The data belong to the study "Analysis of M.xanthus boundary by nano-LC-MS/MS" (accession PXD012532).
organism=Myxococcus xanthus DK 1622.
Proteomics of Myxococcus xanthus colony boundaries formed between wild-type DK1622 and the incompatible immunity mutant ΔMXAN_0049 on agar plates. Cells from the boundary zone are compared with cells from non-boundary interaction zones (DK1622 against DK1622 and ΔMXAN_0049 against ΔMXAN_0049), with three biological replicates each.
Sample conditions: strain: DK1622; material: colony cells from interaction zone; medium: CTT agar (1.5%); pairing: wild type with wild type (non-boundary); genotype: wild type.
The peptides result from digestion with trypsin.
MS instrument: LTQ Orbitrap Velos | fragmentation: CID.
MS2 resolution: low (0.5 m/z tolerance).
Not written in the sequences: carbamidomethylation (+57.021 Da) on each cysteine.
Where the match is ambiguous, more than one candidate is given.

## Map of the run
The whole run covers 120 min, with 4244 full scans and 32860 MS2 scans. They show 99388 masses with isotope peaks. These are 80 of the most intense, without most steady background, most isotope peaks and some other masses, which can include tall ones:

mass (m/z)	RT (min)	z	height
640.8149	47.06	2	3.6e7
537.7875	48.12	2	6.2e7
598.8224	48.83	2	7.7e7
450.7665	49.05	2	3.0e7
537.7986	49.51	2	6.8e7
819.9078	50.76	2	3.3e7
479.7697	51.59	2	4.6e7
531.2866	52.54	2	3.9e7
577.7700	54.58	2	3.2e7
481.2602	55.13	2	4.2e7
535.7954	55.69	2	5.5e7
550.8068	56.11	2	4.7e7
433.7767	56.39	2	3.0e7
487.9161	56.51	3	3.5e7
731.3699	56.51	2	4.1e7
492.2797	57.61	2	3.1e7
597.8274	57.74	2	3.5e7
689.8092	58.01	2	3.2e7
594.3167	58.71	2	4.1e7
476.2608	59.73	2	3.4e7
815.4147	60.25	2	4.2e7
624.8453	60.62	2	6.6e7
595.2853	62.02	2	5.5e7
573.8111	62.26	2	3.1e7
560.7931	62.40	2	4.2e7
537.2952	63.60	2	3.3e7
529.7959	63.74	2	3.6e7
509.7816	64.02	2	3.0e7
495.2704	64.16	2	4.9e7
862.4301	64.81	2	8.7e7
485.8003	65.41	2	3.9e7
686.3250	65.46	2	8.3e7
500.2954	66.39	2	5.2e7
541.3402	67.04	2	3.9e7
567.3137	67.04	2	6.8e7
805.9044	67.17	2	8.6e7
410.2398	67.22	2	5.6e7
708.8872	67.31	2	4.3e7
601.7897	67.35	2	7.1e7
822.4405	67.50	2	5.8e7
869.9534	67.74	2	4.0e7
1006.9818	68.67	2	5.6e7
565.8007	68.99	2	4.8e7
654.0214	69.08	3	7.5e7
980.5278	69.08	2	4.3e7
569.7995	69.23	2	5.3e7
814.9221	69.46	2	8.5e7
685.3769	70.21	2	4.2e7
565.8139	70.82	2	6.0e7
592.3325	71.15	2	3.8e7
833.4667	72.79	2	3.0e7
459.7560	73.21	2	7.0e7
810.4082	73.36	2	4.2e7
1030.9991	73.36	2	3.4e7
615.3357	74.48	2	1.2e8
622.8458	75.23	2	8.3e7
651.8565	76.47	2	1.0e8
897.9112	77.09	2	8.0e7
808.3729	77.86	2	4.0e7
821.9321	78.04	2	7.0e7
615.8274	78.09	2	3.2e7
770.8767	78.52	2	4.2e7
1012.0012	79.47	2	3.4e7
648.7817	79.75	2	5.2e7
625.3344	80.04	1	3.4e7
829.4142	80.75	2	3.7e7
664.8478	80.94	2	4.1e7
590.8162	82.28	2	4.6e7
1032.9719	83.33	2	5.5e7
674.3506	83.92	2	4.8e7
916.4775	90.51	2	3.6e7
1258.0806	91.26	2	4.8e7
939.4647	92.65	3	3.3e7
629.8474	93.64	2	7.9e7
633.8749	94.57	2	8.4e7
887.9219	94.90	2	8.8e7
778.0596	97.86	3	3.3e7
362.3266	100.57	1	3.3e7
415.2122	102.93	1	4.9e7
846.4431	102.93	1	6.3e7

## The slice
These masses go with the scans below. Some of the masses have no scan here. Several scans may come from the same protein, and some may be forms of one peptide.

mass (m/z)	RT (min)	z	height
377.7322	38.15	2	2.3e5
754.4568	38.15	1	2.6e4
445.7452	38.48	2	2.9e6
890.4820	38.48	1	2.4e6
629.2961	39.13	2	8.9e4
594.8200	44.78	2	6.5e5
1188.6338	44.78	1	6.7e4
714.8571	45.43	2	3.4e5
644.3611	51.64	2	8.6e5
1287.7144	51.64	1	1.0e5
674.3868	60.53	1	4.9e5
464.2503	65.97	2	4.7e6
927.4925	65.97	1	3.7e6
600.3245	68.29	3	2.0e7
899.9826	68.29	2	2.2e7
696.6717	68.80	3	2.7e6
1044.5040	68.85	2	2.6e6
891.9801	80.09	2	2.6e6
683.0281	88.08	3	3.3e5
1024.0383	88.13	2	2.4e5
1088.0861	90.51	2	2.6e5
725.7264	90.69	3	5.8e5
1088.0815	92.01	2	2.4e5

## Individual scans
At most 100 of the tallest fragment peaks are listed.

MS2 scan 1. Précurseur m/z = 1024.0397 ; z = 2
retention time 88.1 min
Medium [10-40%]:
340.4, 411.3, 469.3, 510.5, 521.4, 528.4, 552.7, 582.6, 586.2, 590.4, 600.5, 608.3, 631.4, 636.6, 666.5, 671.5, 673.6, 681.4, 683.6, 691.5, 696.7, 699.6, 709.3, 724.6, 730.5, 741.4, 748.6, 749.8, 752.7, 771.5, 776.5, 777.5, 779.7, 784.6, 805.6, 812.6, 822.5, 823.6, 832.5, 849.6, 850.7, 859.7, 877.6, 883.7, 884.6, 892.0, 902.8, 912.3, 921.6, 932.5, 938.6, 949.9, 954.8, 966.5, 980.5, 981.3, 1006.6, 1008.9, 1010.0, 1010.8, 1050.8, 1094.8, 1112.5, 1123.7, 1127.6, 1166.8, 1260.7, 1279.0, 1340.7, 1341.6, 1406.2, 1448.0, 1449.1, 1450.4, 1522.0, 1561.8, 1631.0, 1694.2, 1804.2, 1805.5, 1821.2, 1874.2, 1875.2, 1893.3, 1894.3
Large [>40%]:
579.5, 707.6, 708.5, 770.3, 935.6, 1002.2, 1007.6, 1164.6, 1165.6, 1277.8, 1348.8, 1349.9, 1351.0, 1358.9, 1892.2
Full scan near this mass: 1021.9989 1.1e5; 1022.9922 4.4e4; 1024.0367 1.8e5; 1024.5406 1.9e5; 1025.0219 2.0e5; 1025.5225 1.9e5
Matched peaks: y3 (340.4); y4 (411.3); b4-H2O (469.3); y6 (579.5); b5 (600.5); a6 (671.5); b6-H2O (681.4); b6 (699.6); y7 (707.6); y7 iso1 (708.5); y14^2+ (724.6); b7 (770.3); y8-NH3 (805.6); y8 (822.5); y8 iso1 (823.6); b8 (883.7); b8 iso1 (884.6); y9 (935.6); y10 (1050.8); b10 (1112.5); y11 (1164.6); y12-NH3 (1260.7); y12 (1277.8); b12 (1340.7); b12 iso1 (1341.6); y13 (1348.8); y13 iso1 (1349.9); y14 (1448.0); y14 iso1 (1449.1); b17 (1821.2); b18-H2O (1874.2); b18-H2O iso1 (1875.2); b18 (1892.2); b18 iso1 (1893.3)
Proposed peptide: EDLEIVAINDLDKPAALAH [near certain, 98%]
Protein: Glyceraldehyde-3-phosphate dehydrogenase (gapA, Q1D8J1)

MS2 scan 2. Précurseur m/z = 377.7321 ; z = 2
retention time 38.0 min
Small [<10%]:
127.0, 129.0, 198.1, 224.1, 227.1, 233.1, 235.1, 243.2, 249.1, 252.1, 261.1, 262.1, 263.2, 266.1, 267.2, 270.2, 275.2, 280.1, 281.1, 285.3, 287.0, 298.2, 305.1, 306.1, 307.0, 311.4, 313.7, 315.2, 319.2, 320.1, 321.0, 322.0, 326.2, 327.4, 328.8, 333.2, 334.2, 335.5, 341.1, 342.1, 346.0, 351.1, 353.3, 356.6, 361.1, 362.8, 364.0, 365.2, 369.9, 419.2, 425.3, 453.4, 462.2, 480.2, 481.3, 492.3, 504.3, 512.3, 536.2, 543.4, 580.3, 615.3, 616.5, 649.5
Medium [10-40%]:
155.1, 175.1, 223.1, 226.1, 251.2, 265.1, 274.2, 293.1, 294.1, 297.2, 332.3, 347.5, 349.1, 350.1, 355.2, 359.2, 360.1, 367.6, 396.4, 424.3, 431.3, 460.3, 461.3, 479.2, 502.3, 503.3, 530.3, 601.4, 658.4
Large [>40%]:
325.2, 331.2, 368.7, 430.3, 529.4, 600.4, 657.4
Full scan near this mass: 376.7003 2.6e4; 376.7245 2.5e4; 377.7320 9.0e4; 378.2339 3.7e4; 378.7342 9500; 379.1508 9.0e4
Matched peaks: b2 (155.1); y1 (175.1); b3 (226.1); y2 (274.2); b4 (325.2); y3 (331.2); prec-H2O^2+ (368.7); b5 (424.3); b5 iso1 (425.3); y4 (430.3); y4 iso1 (431.3); b6 (481.3); y5-NH3 (512.3); y5 (529.4); y5 iso1 (530.3); b7 (580.3); y6 (600.4); y6 iso1 (601.4); y7 (657.4); y7 iso1 (658.4)
Proposed peptide: PGAVVGVR [near certain, 99%]
Protein: Imidazolonepropionase (hutI, Q1D4A5)

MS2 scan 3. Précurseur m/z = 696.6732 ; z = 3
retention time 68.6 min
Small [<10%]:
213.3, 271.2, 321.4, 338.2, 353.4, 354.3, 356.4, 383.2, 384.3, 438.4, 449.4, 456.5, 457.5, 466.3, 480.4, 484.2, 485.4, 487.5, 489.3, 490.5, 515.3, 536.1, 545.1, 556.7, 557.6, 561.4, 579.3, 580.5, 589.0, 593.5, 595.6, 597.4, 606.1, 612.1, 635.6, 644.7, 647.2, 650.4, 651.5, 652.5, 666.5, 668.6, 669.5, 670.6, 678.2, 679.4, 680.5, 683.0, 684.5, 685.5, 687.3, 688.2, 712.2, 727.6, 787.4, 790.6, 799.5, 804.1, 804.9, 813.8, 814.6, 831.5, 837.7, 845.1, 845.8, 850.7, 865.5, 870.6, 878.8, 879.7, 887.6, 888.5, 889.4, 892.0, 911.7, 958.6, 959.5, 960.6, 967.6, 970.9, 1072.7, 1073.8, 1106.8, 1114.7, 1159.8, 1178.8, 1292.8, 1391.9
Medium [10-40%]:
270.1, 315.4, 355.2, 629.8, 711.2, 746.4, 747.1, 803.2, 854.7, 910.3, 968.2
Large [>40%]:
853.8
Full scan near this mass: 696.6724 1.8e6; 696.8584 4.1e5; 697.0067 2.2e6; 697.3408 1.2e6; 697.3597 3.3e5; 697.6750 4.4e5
Matched peaks: b3 (270.1); y3 (315.4); a4 (355.2); b4 (383.2); b4 iso1 (384.3); b5-H2O (466.3); b5 (484.2); b5 iso1 (485.4); b6-H2O (579.3); b6 (597.4); y11^2+ (629.8); b7-H2O (650.4); b7-H2O iso1 (651.5); y12^2+ (711.2); y13^2+ (746.4); y14^2+ (803.2); b8 (831.5); y15^2+ (853.8); b16^2+ (887.6); b9 (888.5); y16^2+ (910.3); y17^2+ (967.6)
Proposed peptide: GPDITIAYGINHNEYDPAK [near certain, 99%]
Protein: Glyceraldehyde-3-phosphate dehydrogenase (gapA, Q1D8J1)

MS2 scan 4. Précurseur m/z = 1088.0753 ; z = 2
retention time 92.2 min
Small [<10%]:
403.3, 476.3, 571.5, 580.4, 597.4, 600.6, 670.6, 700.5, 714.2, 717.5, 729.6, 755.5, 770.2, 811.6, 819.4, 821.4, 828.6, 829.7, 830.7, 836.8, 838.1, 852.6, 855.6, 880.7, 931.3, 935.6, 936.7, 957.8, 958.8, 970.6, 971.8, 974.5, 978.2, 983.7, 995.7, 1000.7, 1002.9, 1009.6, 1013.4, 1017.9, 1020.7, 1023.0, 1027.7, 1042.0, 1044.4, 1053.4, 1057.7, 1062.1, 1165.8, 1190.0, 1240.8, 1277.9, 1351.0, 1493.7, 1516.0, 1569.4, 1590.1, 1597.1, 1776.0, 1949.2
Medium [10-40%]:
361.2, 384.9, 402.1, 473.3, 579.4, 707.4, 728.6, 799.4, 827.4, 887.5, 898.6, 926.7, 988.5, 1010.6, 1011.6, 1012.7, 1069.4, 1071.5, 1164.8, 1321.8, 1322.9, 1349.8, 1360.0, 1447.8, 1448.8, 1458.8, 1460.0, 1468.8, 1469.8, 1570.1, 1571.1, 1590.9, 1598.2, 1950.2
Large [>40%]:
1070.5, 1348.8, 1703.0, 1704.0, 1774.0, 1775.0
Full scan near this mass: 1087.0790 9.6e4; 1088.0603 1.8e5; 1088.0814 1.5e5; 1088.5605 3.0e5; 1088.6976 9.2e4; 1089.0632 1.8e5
Compared with scan 1, this peptide measures about 128.07 Da heavier. The peaks in common include that scan's y6, y7, y9, y11, y13 and y14. Moved by the same mass: that scan's b5 to 728.6 (b6 here), b6 to 827.4 (b7 here), b7 to 898.6 (b8 here), b8 to 1011.6 (b9 here), b10 to 1240.8 (b11 here).
Matched peaks: y6 (579.4); y6 iso1 (580.4); b5-H2O (597.4); a6 (700.5); y7 (707.4); b6 (728.6); b6 iso1 (729.6); a7 (799.4); b7 (827.4); b7 iso1 (828.6); b8-H2O (880.7); b8 (898.6); y9 (935.6); a9 (983.7); b19^2+ (1010.6); b9 (1011.6); b9 iso1 (1012.7); y11 (1164.8); y11 iso1 (1165.8); b11 (1240.8); y13 (1348.8); y13 iso1 (1349.8); y14 (1447.8); b13 (1468.8); b13 iso1 (1469.8); b18 (1949.2); b18 iso1 (1950.2)
Proposed peptide: KEDLEIVAINDLDKPAALAH [very likely, 85%]
Protein: Glyceraldehyde-3-phosphate dehydrogenase (gapA, Q1D8J1)

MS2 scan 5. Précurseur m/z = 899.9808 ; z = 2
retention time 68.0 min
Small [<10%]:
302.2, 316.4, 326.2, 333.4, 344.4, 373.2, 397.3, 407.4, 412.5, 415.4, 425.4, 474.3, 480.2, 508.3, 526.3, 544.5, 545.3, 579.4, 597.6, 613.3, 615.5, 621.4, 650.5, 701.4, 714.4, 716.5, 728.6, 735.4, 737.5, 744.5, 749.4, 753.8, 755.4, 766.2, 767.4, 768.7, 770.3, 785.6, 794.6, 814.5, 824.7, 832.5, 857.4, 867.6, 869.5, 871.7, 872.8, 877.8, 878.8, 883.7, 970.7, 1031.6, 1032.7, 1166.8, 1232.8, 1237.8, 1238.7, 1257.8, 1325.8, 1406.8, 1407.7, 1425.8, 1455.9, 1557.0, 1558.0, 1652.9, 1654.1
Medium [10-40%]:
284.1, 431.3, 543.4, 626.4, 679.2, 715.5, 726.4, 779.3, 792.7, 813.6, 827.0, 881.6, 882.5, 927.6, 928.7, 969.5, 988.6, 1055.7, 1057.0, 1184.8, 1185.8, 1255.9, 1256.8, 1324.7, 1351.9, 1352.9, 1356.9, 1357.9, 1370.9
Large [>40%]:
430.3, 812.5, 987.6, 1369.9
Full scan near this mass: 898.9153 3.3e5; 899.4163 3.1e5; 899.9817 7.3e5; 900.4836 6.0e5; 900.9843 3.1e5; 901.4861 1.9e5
Matched peaks: y2 (333.4); b3 (344.4); a4 (415.4); b4-H2O (425.4); y3 (430.3); y3 iso1 (431.3); y4 (543.4); b5 (544.5); b6 (615.5); y12^2+ (679.2); y6 (715.5); b7-H2O (726.4); y13^2+ (728.6); b7 (744.5); y14^2+ (779.3); y7-H2O (794.6); y7 (812.5); y7 iso1 (813.6); y8 (927.6); y8 iso1 (928.7); b9-H2O (969.5); b9 (987.6); b9 iso1 (988.6); y9 (1055.7); y10-H2O (1166.8); y10 (1184.8); y11-H2O (1237.8); y11 (1255.9); b13-H2O (1351.9); b13-H2O iso1 (1352.9); y12 (1356.9); y12 iso1 (1357.9); b13 (1369.9); b13 iso1 (1370.9); y13 (1455.9); y14 (1557.0); y14 iso1 (1558.0); b15 (1652.9); b15 iso1 (1654.1)
Proposed peptide: EITVTAEKDPTALPWK [near certain, 99%]
Protein: Glyceraldehyde-3-phosphate dehydrogenase (gapA, Q1D8J1)

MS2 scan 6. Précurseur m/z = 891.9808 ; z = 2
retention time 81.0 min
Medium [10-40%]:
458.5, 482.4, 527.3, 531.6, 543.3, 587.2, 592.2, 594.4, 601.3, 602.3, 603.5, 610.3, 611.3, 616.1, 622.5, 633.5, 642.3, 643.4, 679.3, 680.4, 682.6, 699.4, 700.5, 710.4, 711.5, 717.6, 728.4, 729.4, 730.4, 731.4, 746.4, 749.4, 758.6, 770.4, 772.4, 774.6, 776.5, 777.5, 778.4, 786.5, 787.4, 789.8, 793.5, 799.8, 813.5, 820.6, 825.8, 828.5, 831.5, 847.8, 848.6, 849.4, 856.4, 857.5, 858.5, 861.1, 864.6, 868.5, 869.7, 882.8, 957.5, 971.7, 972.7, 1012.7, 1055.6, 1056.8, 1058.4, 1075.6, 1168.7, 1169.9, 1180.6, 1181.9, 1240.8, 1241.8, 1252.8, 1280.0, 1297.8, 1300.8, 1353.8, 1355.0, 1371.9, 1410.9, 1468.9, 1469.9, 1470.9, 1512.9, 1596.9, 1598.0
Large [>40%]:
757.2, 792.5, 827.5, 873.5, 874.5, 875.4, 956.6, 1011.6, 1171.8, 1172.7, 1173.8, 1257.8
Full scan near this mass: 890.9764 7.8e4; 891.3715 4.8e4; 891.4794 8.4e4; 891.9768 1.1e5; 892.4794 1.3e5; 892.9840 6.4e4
Relative to scan 4, the neutral mass is about 392.19 Da lighter. The peaks in common include that scan's b6, b7, b9 and b13. Moved by the same mass: that scan's y9 to 543.3 (y5 here), y11 to 772.4 (y7 here), y13 to 956.6 (y9 here), y14 to 1055.6 (y10 here).
Matched peaks: y5 (543.3); b6-H2O (710.4); b6 (728.4); y7 (772.4); b7 (827.5); b7 iso1 (828.5); y8-NH3 (868.5); y9 (956.6); y9 iso1 (957.5); b9 (1011.6); b9 iso1 (1012.7); y10 (1055.6); y11 (1168.7); y11 iso1 (1169.9); y12 (1297.8); b12 (1353.8); y13 (1410.9); b13 (1468.9); b13 iso1 (1469.9); b14 (1596.9); b14 iso1 (1598.0)
Proposed peptide: KEDLEIVAINDLDKPA [near certain, 99%]
Protein: Glyceraldehyde-3-phosphate dehydrogenase (gapA, Q1D8J1)

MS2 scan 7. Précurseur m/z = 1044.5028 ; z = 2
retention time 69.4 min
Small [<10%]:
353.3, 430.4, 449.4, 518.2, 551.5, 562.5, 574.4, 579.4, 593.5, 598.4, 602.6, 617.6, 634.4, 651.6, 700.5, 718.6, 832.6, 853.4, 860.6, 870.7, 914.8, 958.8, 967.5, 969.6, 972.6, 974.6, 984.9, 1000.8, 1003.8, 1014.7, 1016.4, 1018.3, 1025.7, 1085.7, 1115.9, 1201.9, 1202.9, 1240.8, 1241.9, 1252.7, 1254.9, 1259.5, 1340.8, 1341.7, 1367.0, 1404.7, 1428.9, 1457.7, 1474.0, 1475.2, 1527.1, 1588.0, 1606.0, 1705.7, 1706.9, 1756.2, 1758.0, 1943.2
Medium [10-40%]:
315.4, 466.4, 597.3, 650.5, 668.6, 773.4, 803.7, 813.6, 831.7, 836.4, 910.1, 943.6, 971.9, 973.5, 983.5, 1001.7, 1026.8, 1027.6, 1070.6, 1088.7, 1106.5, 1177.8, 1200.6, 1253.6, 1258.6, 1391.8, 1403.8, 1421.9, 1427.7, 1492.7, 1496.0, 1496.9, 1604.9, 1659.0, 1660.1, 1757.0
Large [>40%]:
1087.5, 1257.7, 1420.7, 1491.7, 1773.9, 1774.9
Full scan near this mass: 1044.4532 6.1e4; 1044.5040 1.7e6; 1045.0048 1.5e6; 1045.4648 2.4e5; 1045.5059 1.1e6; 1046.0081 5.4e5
Same neutral mass as scan 3, at another charge. Recurring here: that scan's b6, b8, y3, y16^2+ and y17^2+.
Matched peaks: y3 (315.4); y4 (430.4); b5-H2O (466.4); b6-H2O (579.4); y5 (593.5); b6 (597.3); b6 iso1 (598.4); b7-H2O (650.5); b7-H2O iso1 (651.6); b7 (668.6); b8-H2O (813.6); b8 (831.7); b8 iso1 (832.6); y7 (836.4); y16^2+ (910.1); y17^2+ (967.5); y8 (973.5); y8 iso1 (974.6); b10-H2O (983.5); b10 (1001.7); y9 (1087.5); y10 (1200.6); b12 (1252.7); y11 (1257.7); y11 iso1 (1258.6); y12 (1420.7); y12 iso1 (1421.9); y13 (1491.7); y13 iso1 (1492.7); y14 (1604.9); y14 iso1 (1606.0); b16 (1773.9); b16 iso1 (1774.9)
Proposed peptide: GPDITIAYGINHNEYDPAK [near certain, 99%]
Protein: Glyceraldehyde-3-phosphate dehydrogenase (gapA, Q1D8J1)

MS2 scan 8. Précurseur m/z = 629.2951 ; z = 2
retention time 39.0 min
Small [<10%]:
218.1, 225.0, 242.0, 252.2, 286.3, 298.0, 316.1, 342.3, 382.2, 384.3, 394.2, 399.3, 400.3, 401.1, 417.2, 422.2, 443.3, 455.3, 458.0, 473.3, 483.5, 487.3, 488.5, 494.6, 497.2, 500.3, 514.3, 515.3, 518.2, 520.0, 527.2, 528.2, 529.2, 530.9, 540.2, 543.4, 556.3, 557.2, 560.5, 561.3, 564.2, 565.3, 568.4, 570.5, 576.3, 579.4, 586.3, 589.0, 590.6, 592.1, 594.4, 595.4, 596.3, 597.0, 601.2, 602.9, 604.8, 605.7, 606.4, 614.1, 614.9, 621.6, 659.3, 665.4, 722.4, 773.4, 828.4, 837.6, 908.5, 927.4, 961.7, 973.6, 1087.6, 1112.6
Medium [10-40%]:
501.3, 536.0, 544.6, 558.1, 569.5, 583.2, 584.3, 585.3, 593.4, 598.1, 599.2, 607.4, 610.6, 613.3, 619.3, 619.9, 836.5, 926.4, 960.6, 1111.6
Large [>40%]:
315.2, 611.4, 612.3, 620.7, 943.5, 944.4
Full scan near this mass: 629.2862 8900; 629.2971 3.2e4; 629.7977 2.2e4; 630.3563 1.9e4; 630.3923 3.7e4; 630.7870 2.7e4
Compared with scan 7, the neutral mass is about 830.42 Da lighter. The peaks in common include that scan's y3, y5, y7, y8 and y9. Shifted by that mass: scan 7's b12 to 422.2 (b4 here), b16 to 943.5 (b8 here).
Matched peaks: y3 (315.2); a4 (394.2); b4 (422.2); b5-H2O (518.2); y9^2+ (544.6); y5-NH3 (576.3); y5 (593.4); y5 iso1 (594.4); prec-H2O^2+ (620.7); b6 (665.4); y6 (722.4); b7 (828.4); y7 (836.5); y7 iso1 (837.6); b8-NH3 (926.4); b8-NH3 iso1 (927.4); b8 (943.5); b8 iso1 (944.4); y8 (973.6); y9 (1087.6); b10 (1111.6); b10 iso1 (1112.6)
Proposed peptide: GINHNEYDPAK [near certain, 99%]
Protein: Glyceraldehyde-3-phosphate dehydrogenase (gapA, Q1D8J1)

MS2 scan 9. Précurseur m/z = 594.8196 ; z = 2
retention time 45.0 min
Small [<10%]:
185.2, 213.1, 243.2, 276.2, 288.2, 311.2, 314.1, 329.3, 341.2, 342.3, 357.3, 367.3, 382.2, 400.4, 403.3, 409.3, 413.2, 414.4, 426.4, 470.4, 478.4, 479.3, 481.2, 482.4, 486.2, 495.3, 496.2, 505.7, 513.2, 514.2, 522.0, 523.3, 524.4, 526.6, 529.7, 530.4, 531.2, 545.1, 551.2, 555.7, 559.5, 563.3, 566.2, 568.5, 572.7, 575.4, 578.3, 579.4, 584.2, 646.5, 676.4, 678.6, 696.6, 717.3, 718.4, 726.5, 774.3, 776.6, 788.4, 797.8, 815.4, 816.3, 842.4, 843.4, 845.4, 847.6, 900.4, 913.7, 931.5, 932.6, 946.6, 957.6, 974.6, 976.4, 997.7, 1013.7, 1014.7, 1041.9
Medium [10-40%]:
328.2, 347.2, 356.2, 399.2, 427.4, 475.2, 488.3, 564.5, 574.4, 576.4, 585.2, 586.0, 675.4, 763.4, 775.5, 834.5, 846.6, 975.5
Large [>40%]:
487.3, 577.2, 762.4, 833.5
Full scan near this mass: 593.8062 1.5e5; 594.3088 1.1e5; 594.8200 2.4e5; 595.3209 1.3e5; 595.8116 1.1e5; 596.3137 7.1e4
Matched peaks: b4 (243.2); y2 (276.2); a5 (328.2); y3 (347.2); b5 (356.2); b5 iso1 (357.3); a6 (399.2); b6-H2O (409.3); b6 (427.4); y4 (475.2); b7-H2O (496.2); b7 (514.2); y5 (574.4); y5 iso1 (575.4); prec-H2O^2+ (586.0); y6 (675.4); y6 iso1 (676.4); y7 (762.4); y7 iso1 (763.4); y8 (833.5); y8 iso1 (834.5); b10 (842.4); b10 iso1 (843.4); y9 (946.6)
Proposed peptide: AGGGIASTVQATR [near certain, 99%]
Protein: Imidazolonepropionase (hutI, Q1D4A5)

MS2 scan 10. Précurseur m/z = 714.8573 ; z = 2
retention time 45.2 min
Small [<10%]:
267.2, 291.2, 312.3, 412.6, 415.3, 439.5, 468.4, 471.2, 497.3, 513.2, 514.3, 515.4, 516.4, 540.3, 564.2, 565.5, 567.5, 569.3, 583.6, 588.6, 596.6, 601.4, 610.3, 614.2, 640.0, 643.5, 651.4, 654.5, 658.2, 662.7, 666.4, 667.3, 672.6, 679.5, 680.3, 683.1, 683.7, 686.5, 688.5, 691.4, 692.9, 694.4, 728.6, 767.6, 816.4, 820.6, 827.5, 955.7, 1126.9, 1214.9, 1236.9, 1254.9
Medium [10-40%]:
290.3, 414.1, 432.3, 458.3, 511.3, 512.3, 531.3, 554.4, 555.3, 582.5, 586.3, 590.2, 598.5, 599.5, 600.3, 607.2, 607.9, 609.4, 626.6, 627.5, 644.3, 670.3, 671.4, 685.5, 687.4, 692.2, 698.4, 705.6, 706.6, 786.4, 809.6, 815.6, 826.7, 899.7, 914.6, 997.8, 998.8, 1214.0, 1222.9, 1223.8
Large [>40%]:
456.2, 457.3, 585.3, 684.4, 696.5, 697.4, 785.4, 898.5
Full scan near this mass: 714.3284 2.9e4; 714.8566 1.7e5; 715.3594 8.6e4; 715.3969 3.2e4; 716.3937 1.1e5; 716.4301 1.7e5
Matched peaks: y2 (312.3); b4-H2O (414.1); b4 (432.3); y4 (456.2); b5 (531.3); y5 (585.3); y5 iso1 (586.3); b6 (644.3); y6-H2O (666.4); y6 (684.4); y6 iso1 (685.5); prec-H2O^2+ (705.6); y7 (785.4); y7 iso1 (786.4); y8 (898.5); y8 iso1 (899.7)
Proposed peptide: NTSEVLTVEGSHR [near certain, 99%]
Protein: Imidazolonepropionase (hutI, Q1D4A5)

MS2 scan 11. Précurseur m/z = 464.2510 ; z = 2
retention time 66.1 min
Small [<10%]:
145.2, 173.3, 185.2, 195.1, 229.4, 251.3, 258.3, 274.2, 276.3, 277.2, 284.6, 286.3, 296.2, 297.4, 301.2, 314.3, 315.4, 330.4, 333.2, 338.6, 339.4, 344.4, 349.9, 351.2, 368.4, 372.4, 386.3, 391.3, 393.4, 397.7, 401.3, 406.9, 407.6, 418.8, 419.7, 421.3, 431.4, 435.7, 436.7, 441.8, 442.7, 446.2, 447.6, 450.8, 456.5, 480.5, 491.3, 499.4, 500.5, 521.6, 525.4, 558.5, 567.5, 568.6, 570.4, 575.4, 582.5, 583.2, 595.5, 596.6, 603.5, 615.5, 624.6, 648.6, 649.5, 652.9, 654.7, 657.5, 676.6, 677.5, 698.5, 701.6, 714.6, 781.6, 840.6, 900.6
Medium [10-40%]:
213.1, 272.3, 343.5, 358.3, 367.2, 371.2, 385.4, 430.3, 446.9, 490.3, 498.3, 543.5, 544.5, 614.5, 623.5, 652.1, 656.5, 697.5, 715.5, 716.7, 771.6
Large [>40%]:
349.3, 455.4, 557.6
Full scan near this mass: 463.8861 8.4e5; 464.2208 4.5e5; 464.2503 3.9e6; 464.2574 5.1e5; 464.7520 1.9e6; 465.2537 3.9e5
Against scan 5, this peptide measures about 871.46 Da lighter. The peaks in common include scan 5's y2, y3, y4 and y6. Moved by the same mass: scan 5's b13 to 498.3 (b5 here), b15 to 781.6 (b7 here).
Matched peaks: a2 (185.2); b2-H2O (195.1); b2 (213.1); y4^2+ (272.3); a3 (286.3); b3-H2O (296.2); b3 (314.3); y2 (333.2); y6-H2O^2+ (349.3); y6^2+ (358.3); b4-H2O (367.2); b4-H2O iso1 (368.4); b4 (385.4); b4 iso1 (386.3); y7^2+ (406.9); y3 (430.3); y3 iso1 (431.4); prec-H2O^2+ (455.4); b5 (498.3); b5 iso1 (499.4); y4 (543.5); y4 iso1 (544.5); b6 (595.5); y5 (614.5); y5 iso1 (615.5); y6-H2O (697.5); y6 (715.5); b7 (781.6)
Proposed peptide: DPTALPWK [near certain, 99%]
Protein: Glyceraldehyde-3-phosphate dehydrogenase (gapA, Q1D8J1)

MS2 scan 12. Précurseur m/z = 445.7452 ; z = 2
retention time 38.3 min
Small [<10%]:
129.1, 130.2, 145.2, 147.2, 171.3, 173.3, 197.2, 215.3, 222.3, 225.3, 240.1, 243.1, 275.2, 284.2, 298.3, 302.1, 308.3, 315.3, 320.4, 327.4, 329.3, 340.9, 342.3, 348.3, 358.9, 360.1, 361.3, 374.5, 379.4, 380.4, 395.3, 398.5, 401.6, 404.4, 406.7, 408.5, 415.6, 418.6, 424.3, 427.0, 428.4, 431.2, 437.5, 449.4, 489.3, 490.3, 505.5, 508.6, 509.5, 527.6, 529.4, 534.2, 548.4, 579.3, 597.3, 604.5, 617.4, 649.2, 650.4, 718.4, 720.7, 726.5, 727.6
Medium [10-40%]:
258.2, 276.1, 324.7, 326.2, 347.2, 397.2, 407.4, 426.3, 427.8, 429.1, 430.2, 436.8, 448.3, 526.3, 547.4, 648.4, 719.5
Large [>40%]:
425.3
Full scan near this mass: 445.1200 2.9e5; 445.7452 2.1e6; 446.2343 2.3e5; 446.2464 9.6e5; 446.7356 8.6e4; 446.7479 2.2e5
Relative to scan 5, this peptide measures about 908.47 Da lighter. Shifted by that mass: scan 5's y9 to 147.2 (y1 here), y10 to 276.1 (y2 here), y11 to 347.2 (y3 here), y12 to 448.3 (y4 here), y13 to 547.4 (y5 here).
Matched peaks: y1-H2O (129.1); y1 (147.2); b2 (243.1); y2-H2O (258.2); y2 (276.1); y6^2+ (324.7); b3-H2O (326.2); y3 (347.2); b4-H2O (425.3); b4-H2O iso1 (426.3); prec-H2O^2+ (436.8); y4 (448.3); y4 iso1 (449.4); b5-H2O (526.3); y5-H2O (529.4); y5 (547.4); y5 iso1 (548.4); b6-H2O (597.3); y6 (648.4); y6 iso1 (649.2); b7-H2O (726.5); b7-H2O iso1 (727.6)
Proposed peptide: EITVTAEK [near certain, 99%]
Protein: Glyceraldehyde-3-phosphate dehydrogenase (gapA, Q1D8J1)

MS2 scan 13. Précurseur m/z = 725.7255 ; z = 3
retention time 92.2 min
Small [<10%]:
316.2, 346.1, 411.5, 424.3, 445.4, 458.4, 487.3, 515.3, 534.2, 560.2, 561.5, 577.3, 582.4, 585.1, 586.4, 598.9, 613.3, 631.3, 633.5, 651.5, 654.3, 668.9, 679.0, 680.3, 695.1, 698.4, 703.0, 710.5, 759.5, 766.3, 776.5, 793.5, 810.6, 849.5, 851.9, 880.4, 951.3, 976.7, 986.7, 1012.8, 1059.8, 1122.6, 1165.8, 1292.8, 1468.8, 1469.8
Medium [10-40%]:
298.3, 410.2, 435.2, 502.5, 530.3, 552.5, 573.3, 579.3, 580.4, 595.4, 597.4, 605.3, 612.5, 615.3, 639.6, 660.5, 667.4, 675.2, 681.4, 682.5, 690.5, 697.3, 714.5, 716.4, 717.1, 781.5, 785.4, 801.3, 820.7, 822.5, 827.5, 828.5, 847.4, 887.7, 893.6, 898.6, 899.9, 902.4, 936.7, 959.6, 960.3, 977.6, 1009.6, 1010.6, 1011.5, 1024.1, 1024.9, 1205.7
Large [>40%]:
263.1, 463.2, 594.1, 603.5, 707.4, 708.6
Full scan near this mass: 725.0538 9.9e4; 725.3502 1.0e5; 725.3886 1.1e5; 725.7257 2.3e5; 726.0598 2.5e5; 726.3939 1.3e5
Same neutral mass as scan 4, in a different charge state and at about the same time. The peaks in common include that scan's b7, b8, b9, b13, b19^2+, y6 and y7.
Matched peaks: y6 (579.3); y6 iso1 (580.4); b5 (615.3); y12^2+ (639.6); y13^2+ (675.2); y7 (707.4); b6-H2O (710.5); y8 (822.5); b7 (827.5); b7 iso1 (828.5); b8-H2O (880.4); b8 (898.6); y18^2+ (959.6); b19^2+ (1010.6); b9 (1011.5); y19^2+ (1024.1); b13 (1468.8); b13 iso1 (1469.8)
Proposed peptide: KEDLEIVAINDLDKPAALAH [near certain, 99%]
Protein: Glyceraldehyde-3-phosphate dehydrogenase (gapA, Q1D8J1)

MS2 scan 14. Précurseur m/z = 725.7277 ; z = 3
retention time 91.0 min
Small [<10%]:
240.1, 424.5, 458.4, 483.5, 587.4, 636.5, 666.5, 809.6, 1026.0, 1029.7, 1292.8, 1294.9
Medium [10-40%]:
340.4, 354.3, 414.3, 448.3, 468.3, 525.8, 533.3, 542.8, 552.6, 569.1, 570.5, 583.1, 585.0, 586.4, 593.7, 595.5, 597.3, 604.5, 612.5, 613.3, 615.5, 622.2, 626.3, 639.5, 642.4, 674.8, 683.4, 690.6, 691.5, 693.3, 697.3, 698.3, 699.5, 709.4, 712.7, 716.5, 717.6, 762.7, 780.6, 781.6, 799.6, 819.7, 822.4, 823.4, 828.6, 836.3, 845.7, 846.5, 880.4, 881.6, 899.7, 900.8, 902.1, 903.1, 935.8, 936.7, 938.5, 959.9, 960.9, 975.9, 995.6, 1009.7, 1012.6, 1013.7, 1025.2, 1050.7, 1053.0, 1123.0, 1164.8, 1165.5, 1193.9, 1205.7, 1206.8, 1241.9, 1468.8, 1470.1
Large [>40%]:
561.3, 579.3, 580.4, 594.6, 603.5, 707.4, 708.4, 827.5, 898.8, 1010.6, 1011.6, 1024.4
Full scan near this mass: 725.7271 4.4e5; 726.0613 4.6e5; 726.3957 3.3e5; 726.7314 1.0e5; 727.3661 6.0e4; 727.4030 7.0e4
The same precursor as scan 13. Recurring here: scan 13's b19^2+, y6, y7, y8, y12^2+, y13^2+, y18^2+ and y19^2+.
Matched peaks: b2-H2O (240.1); b7^2+ (414.3); b4-H2O or y9^2+ (468.3); y10^2+ (525.8); y6-H2O (561.3); y6 (579.3); b5-H2O (597.3); y12^2+ (639.5); y13^2+ (674.8); y7 (707.4); y8 (822.4); b7 (827.5); b7 iso1 (828.6); y16^2+ (845.7); y17^2+ (902.1); y18^2+ (959.9); b19^2+ (1010.6); b9 (1011.6); b9 iso1 (1012.6); y19^2+ (1024.4); b13 (1468.8)
Proposed peptide: KEDLEIVAINDLDKPAALAH [near certain, 99%]
Protein: Glyceraldehyde-3-phosphate dehydrogenase (gapA, Q1D8J1)

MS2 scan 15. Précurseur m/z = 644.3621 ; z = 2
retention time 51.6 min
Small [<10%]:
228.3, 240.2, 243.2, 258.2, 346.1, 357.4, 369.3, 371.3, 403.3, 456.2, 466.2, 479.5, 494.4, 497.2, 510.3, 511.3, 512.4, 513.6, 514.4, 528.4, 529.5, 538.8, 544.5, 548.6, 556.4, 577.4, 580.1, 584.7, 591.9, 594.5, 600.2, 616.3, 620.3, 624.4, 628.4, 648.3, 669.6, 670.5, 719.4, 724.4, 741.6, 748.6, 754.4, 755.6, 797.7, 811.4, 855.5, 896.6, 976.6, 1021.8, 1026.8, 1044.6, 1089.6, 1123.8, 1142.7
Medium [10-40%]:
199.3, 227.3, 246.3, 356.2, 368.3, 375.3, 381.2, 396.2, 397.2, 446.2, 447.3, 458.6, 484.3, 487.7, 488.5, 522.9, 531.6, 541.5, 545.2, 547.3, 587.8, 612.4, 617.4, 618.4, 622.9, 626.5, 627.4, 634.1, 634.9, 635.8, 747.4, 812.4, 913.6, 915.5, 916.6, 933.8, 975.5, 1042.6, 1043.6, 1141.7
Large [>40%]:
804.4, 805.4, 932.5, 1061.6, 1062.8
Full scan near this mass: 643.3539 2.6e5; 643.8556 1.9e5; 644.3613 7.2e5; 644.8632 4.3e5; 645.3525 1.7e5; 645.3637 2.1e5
Matched peaks: a2 (199.3); b2 (227.3); y2 (246.3); b3 (356.2); y3 (375.3); y4 (446.2); a4 (456.2); b4-H2O (466.2); b4 (484.3); y5 (547.3); y11^2+ (587.8); a6 (612.4); y6 (648.3); b7-NH3 (724.4); y7 (747.4); y7 iso1 (748.6); y8 (804.4); y8 iso1 (805.4); b9 (913.6); y9 (932.5); b10 (1042.6); y10 (1061.6); y10 iso1 (1062.8); b11 (1141.7); b11 iso1 (1142.7)
Proposed peptide: LLEQGVTTAEVK [near certain, 99%]
Protein: Imidazolonepropionase (hutI, Q1D4A5)

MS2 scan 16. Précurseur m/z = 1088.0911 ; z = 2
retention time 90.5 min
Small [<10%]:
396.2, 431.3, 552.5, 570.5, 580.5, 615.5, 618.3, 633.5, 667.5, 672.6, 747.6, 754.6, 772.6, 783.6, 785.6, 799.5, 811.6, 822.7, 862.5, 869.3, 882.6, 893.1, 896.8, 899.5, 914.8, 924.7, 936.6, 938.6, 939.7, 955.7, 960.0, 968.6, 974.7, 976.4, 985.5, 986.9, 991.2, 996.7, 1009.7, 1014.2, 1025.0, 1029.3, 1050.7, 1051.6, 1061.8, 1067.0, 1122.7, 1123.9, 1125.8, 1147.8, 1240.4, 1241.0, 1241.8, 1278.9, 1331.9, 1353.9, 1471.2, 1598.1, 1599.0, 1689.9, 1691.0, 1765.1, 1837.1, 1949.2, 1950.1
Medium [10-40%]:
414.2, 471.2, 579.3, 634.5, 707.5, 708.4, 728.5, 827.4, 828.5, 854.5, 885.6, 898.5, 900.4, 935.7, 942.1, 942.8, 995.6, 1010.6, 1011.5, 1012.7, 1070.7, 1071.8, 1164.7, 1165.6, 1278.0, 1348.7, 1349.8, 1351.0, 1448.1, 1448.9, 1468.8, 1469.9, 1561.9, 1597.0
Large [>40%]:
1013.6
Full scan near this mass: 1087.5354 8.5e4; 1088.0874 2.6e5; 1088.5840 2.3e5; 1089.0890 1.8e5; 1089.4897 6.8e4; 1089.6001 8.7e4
Same neutral mass as scan 14, at another charge and at about the same time. Shared peaks include scan 14's b7, b9, b13, b19^2+, y6 and y7.
Matched peaks: y6 (579.3); y6 iso1 (580.5); b5 (615.5); y7 (707.5); b6 (728.5); a7 (799.5); b7 (827.4); b7 iso1 (828.5); y17-H2O^2+ (893.1); b8 (898.5); b8 iso1 (899.5); y9 (935.7); y9 iso1 (936.6); b19^2+ (1010.6); b9 (1011.5); b9 iso1 (1012.7); y10 (1050.7); y10 iso1 (1051.6); b10 (1125.8); y11 (1164.7); y11 iso1 (1165.6); y13 (1348.7); y13 iso1 (1349.8); b12 (1353.9); b13 (1468.8); b13 iso1 (1469.9); y16 (1689.9); y16 iso1 (1691.0); b18 (1949.2); b18 iso1 (1950.1)
Proposed peptide: KEDLEIVAINDLDKPAALAH [near certain, 99%]
Protein: Glyceraldehyde-3-phosphate dehydrogenase (gapA, Q1D8J1)

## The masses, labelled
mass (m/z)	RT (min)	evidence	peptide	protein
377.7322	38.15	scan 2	PGAVVGVR	hutI
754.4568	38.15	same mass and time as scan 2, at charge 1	PGAVVGVR	hutI
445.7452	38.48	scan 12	EITVTAEK	gapA
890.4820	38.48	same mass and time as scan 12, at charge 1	EITVTAEK	gapA
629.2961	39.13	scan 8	GINHNEYDPAK	gapA
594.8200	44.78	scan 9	AGGGIASTVQATR	hutI
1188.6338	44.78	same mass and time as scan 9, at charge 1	AGGGIASTVQATR	hutI
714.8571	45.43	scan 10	NTSEVLTVEGSHR	hutI
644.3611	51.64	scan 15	LLEQGVTTAEVK	hutI
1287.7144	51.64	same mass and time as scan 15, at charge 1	LLEQGVTTAEVK	hutI
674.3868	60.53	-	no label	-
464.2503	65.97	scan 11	DPTALPWK	gapA
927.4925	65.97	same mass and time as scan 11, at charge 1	DPTALPWK	gapA
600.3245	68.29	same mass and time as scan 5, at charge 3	EITVTAEKDPTALPWK	gapA
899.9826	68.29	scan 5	EITVTAEKDPTALPWK	gapA
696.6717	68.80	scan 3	GPDITIAYGINHNEYDPAK	gapA
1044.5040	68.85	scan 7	GPDITIAYGINHNEYDPAK	gapA
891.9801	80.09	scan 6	KEDLEIVAINDLDKPA	gapA
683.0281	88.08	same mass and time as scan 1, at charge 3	EDLEIVAINDLDKPAALAH	gapA
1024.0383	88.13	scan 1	EDLEIVAINDLDKPAALAH	gapA
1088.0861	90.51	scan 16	KEDLEIVAINDLDKPAALAH	gapA
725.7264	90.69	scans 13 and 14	KEDLEIVAINDLDKPAALAH	gapA
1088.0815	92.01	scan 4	KEDLEIVAINDLDKPAALAH	gapA

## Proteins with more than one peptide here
- Scans 1, 3, 4, 5, 6, 7, 8, 11, 12, 13, 14 and 16: 8 peptides of Glyceraldehyde-3-phosphate dehydrogenase (gapA, Q1D8J1). These scans cover residues 25-44, 72-87 and 126-144 of its 336 residues.
- Scans 2, 9, 10 and 15: 4 peptides of Imidazolonepropionase (hutI, Q1D4A5). These scans cover residues 10-22, 33-40, 108-120 and 138-149 of its 421 residues.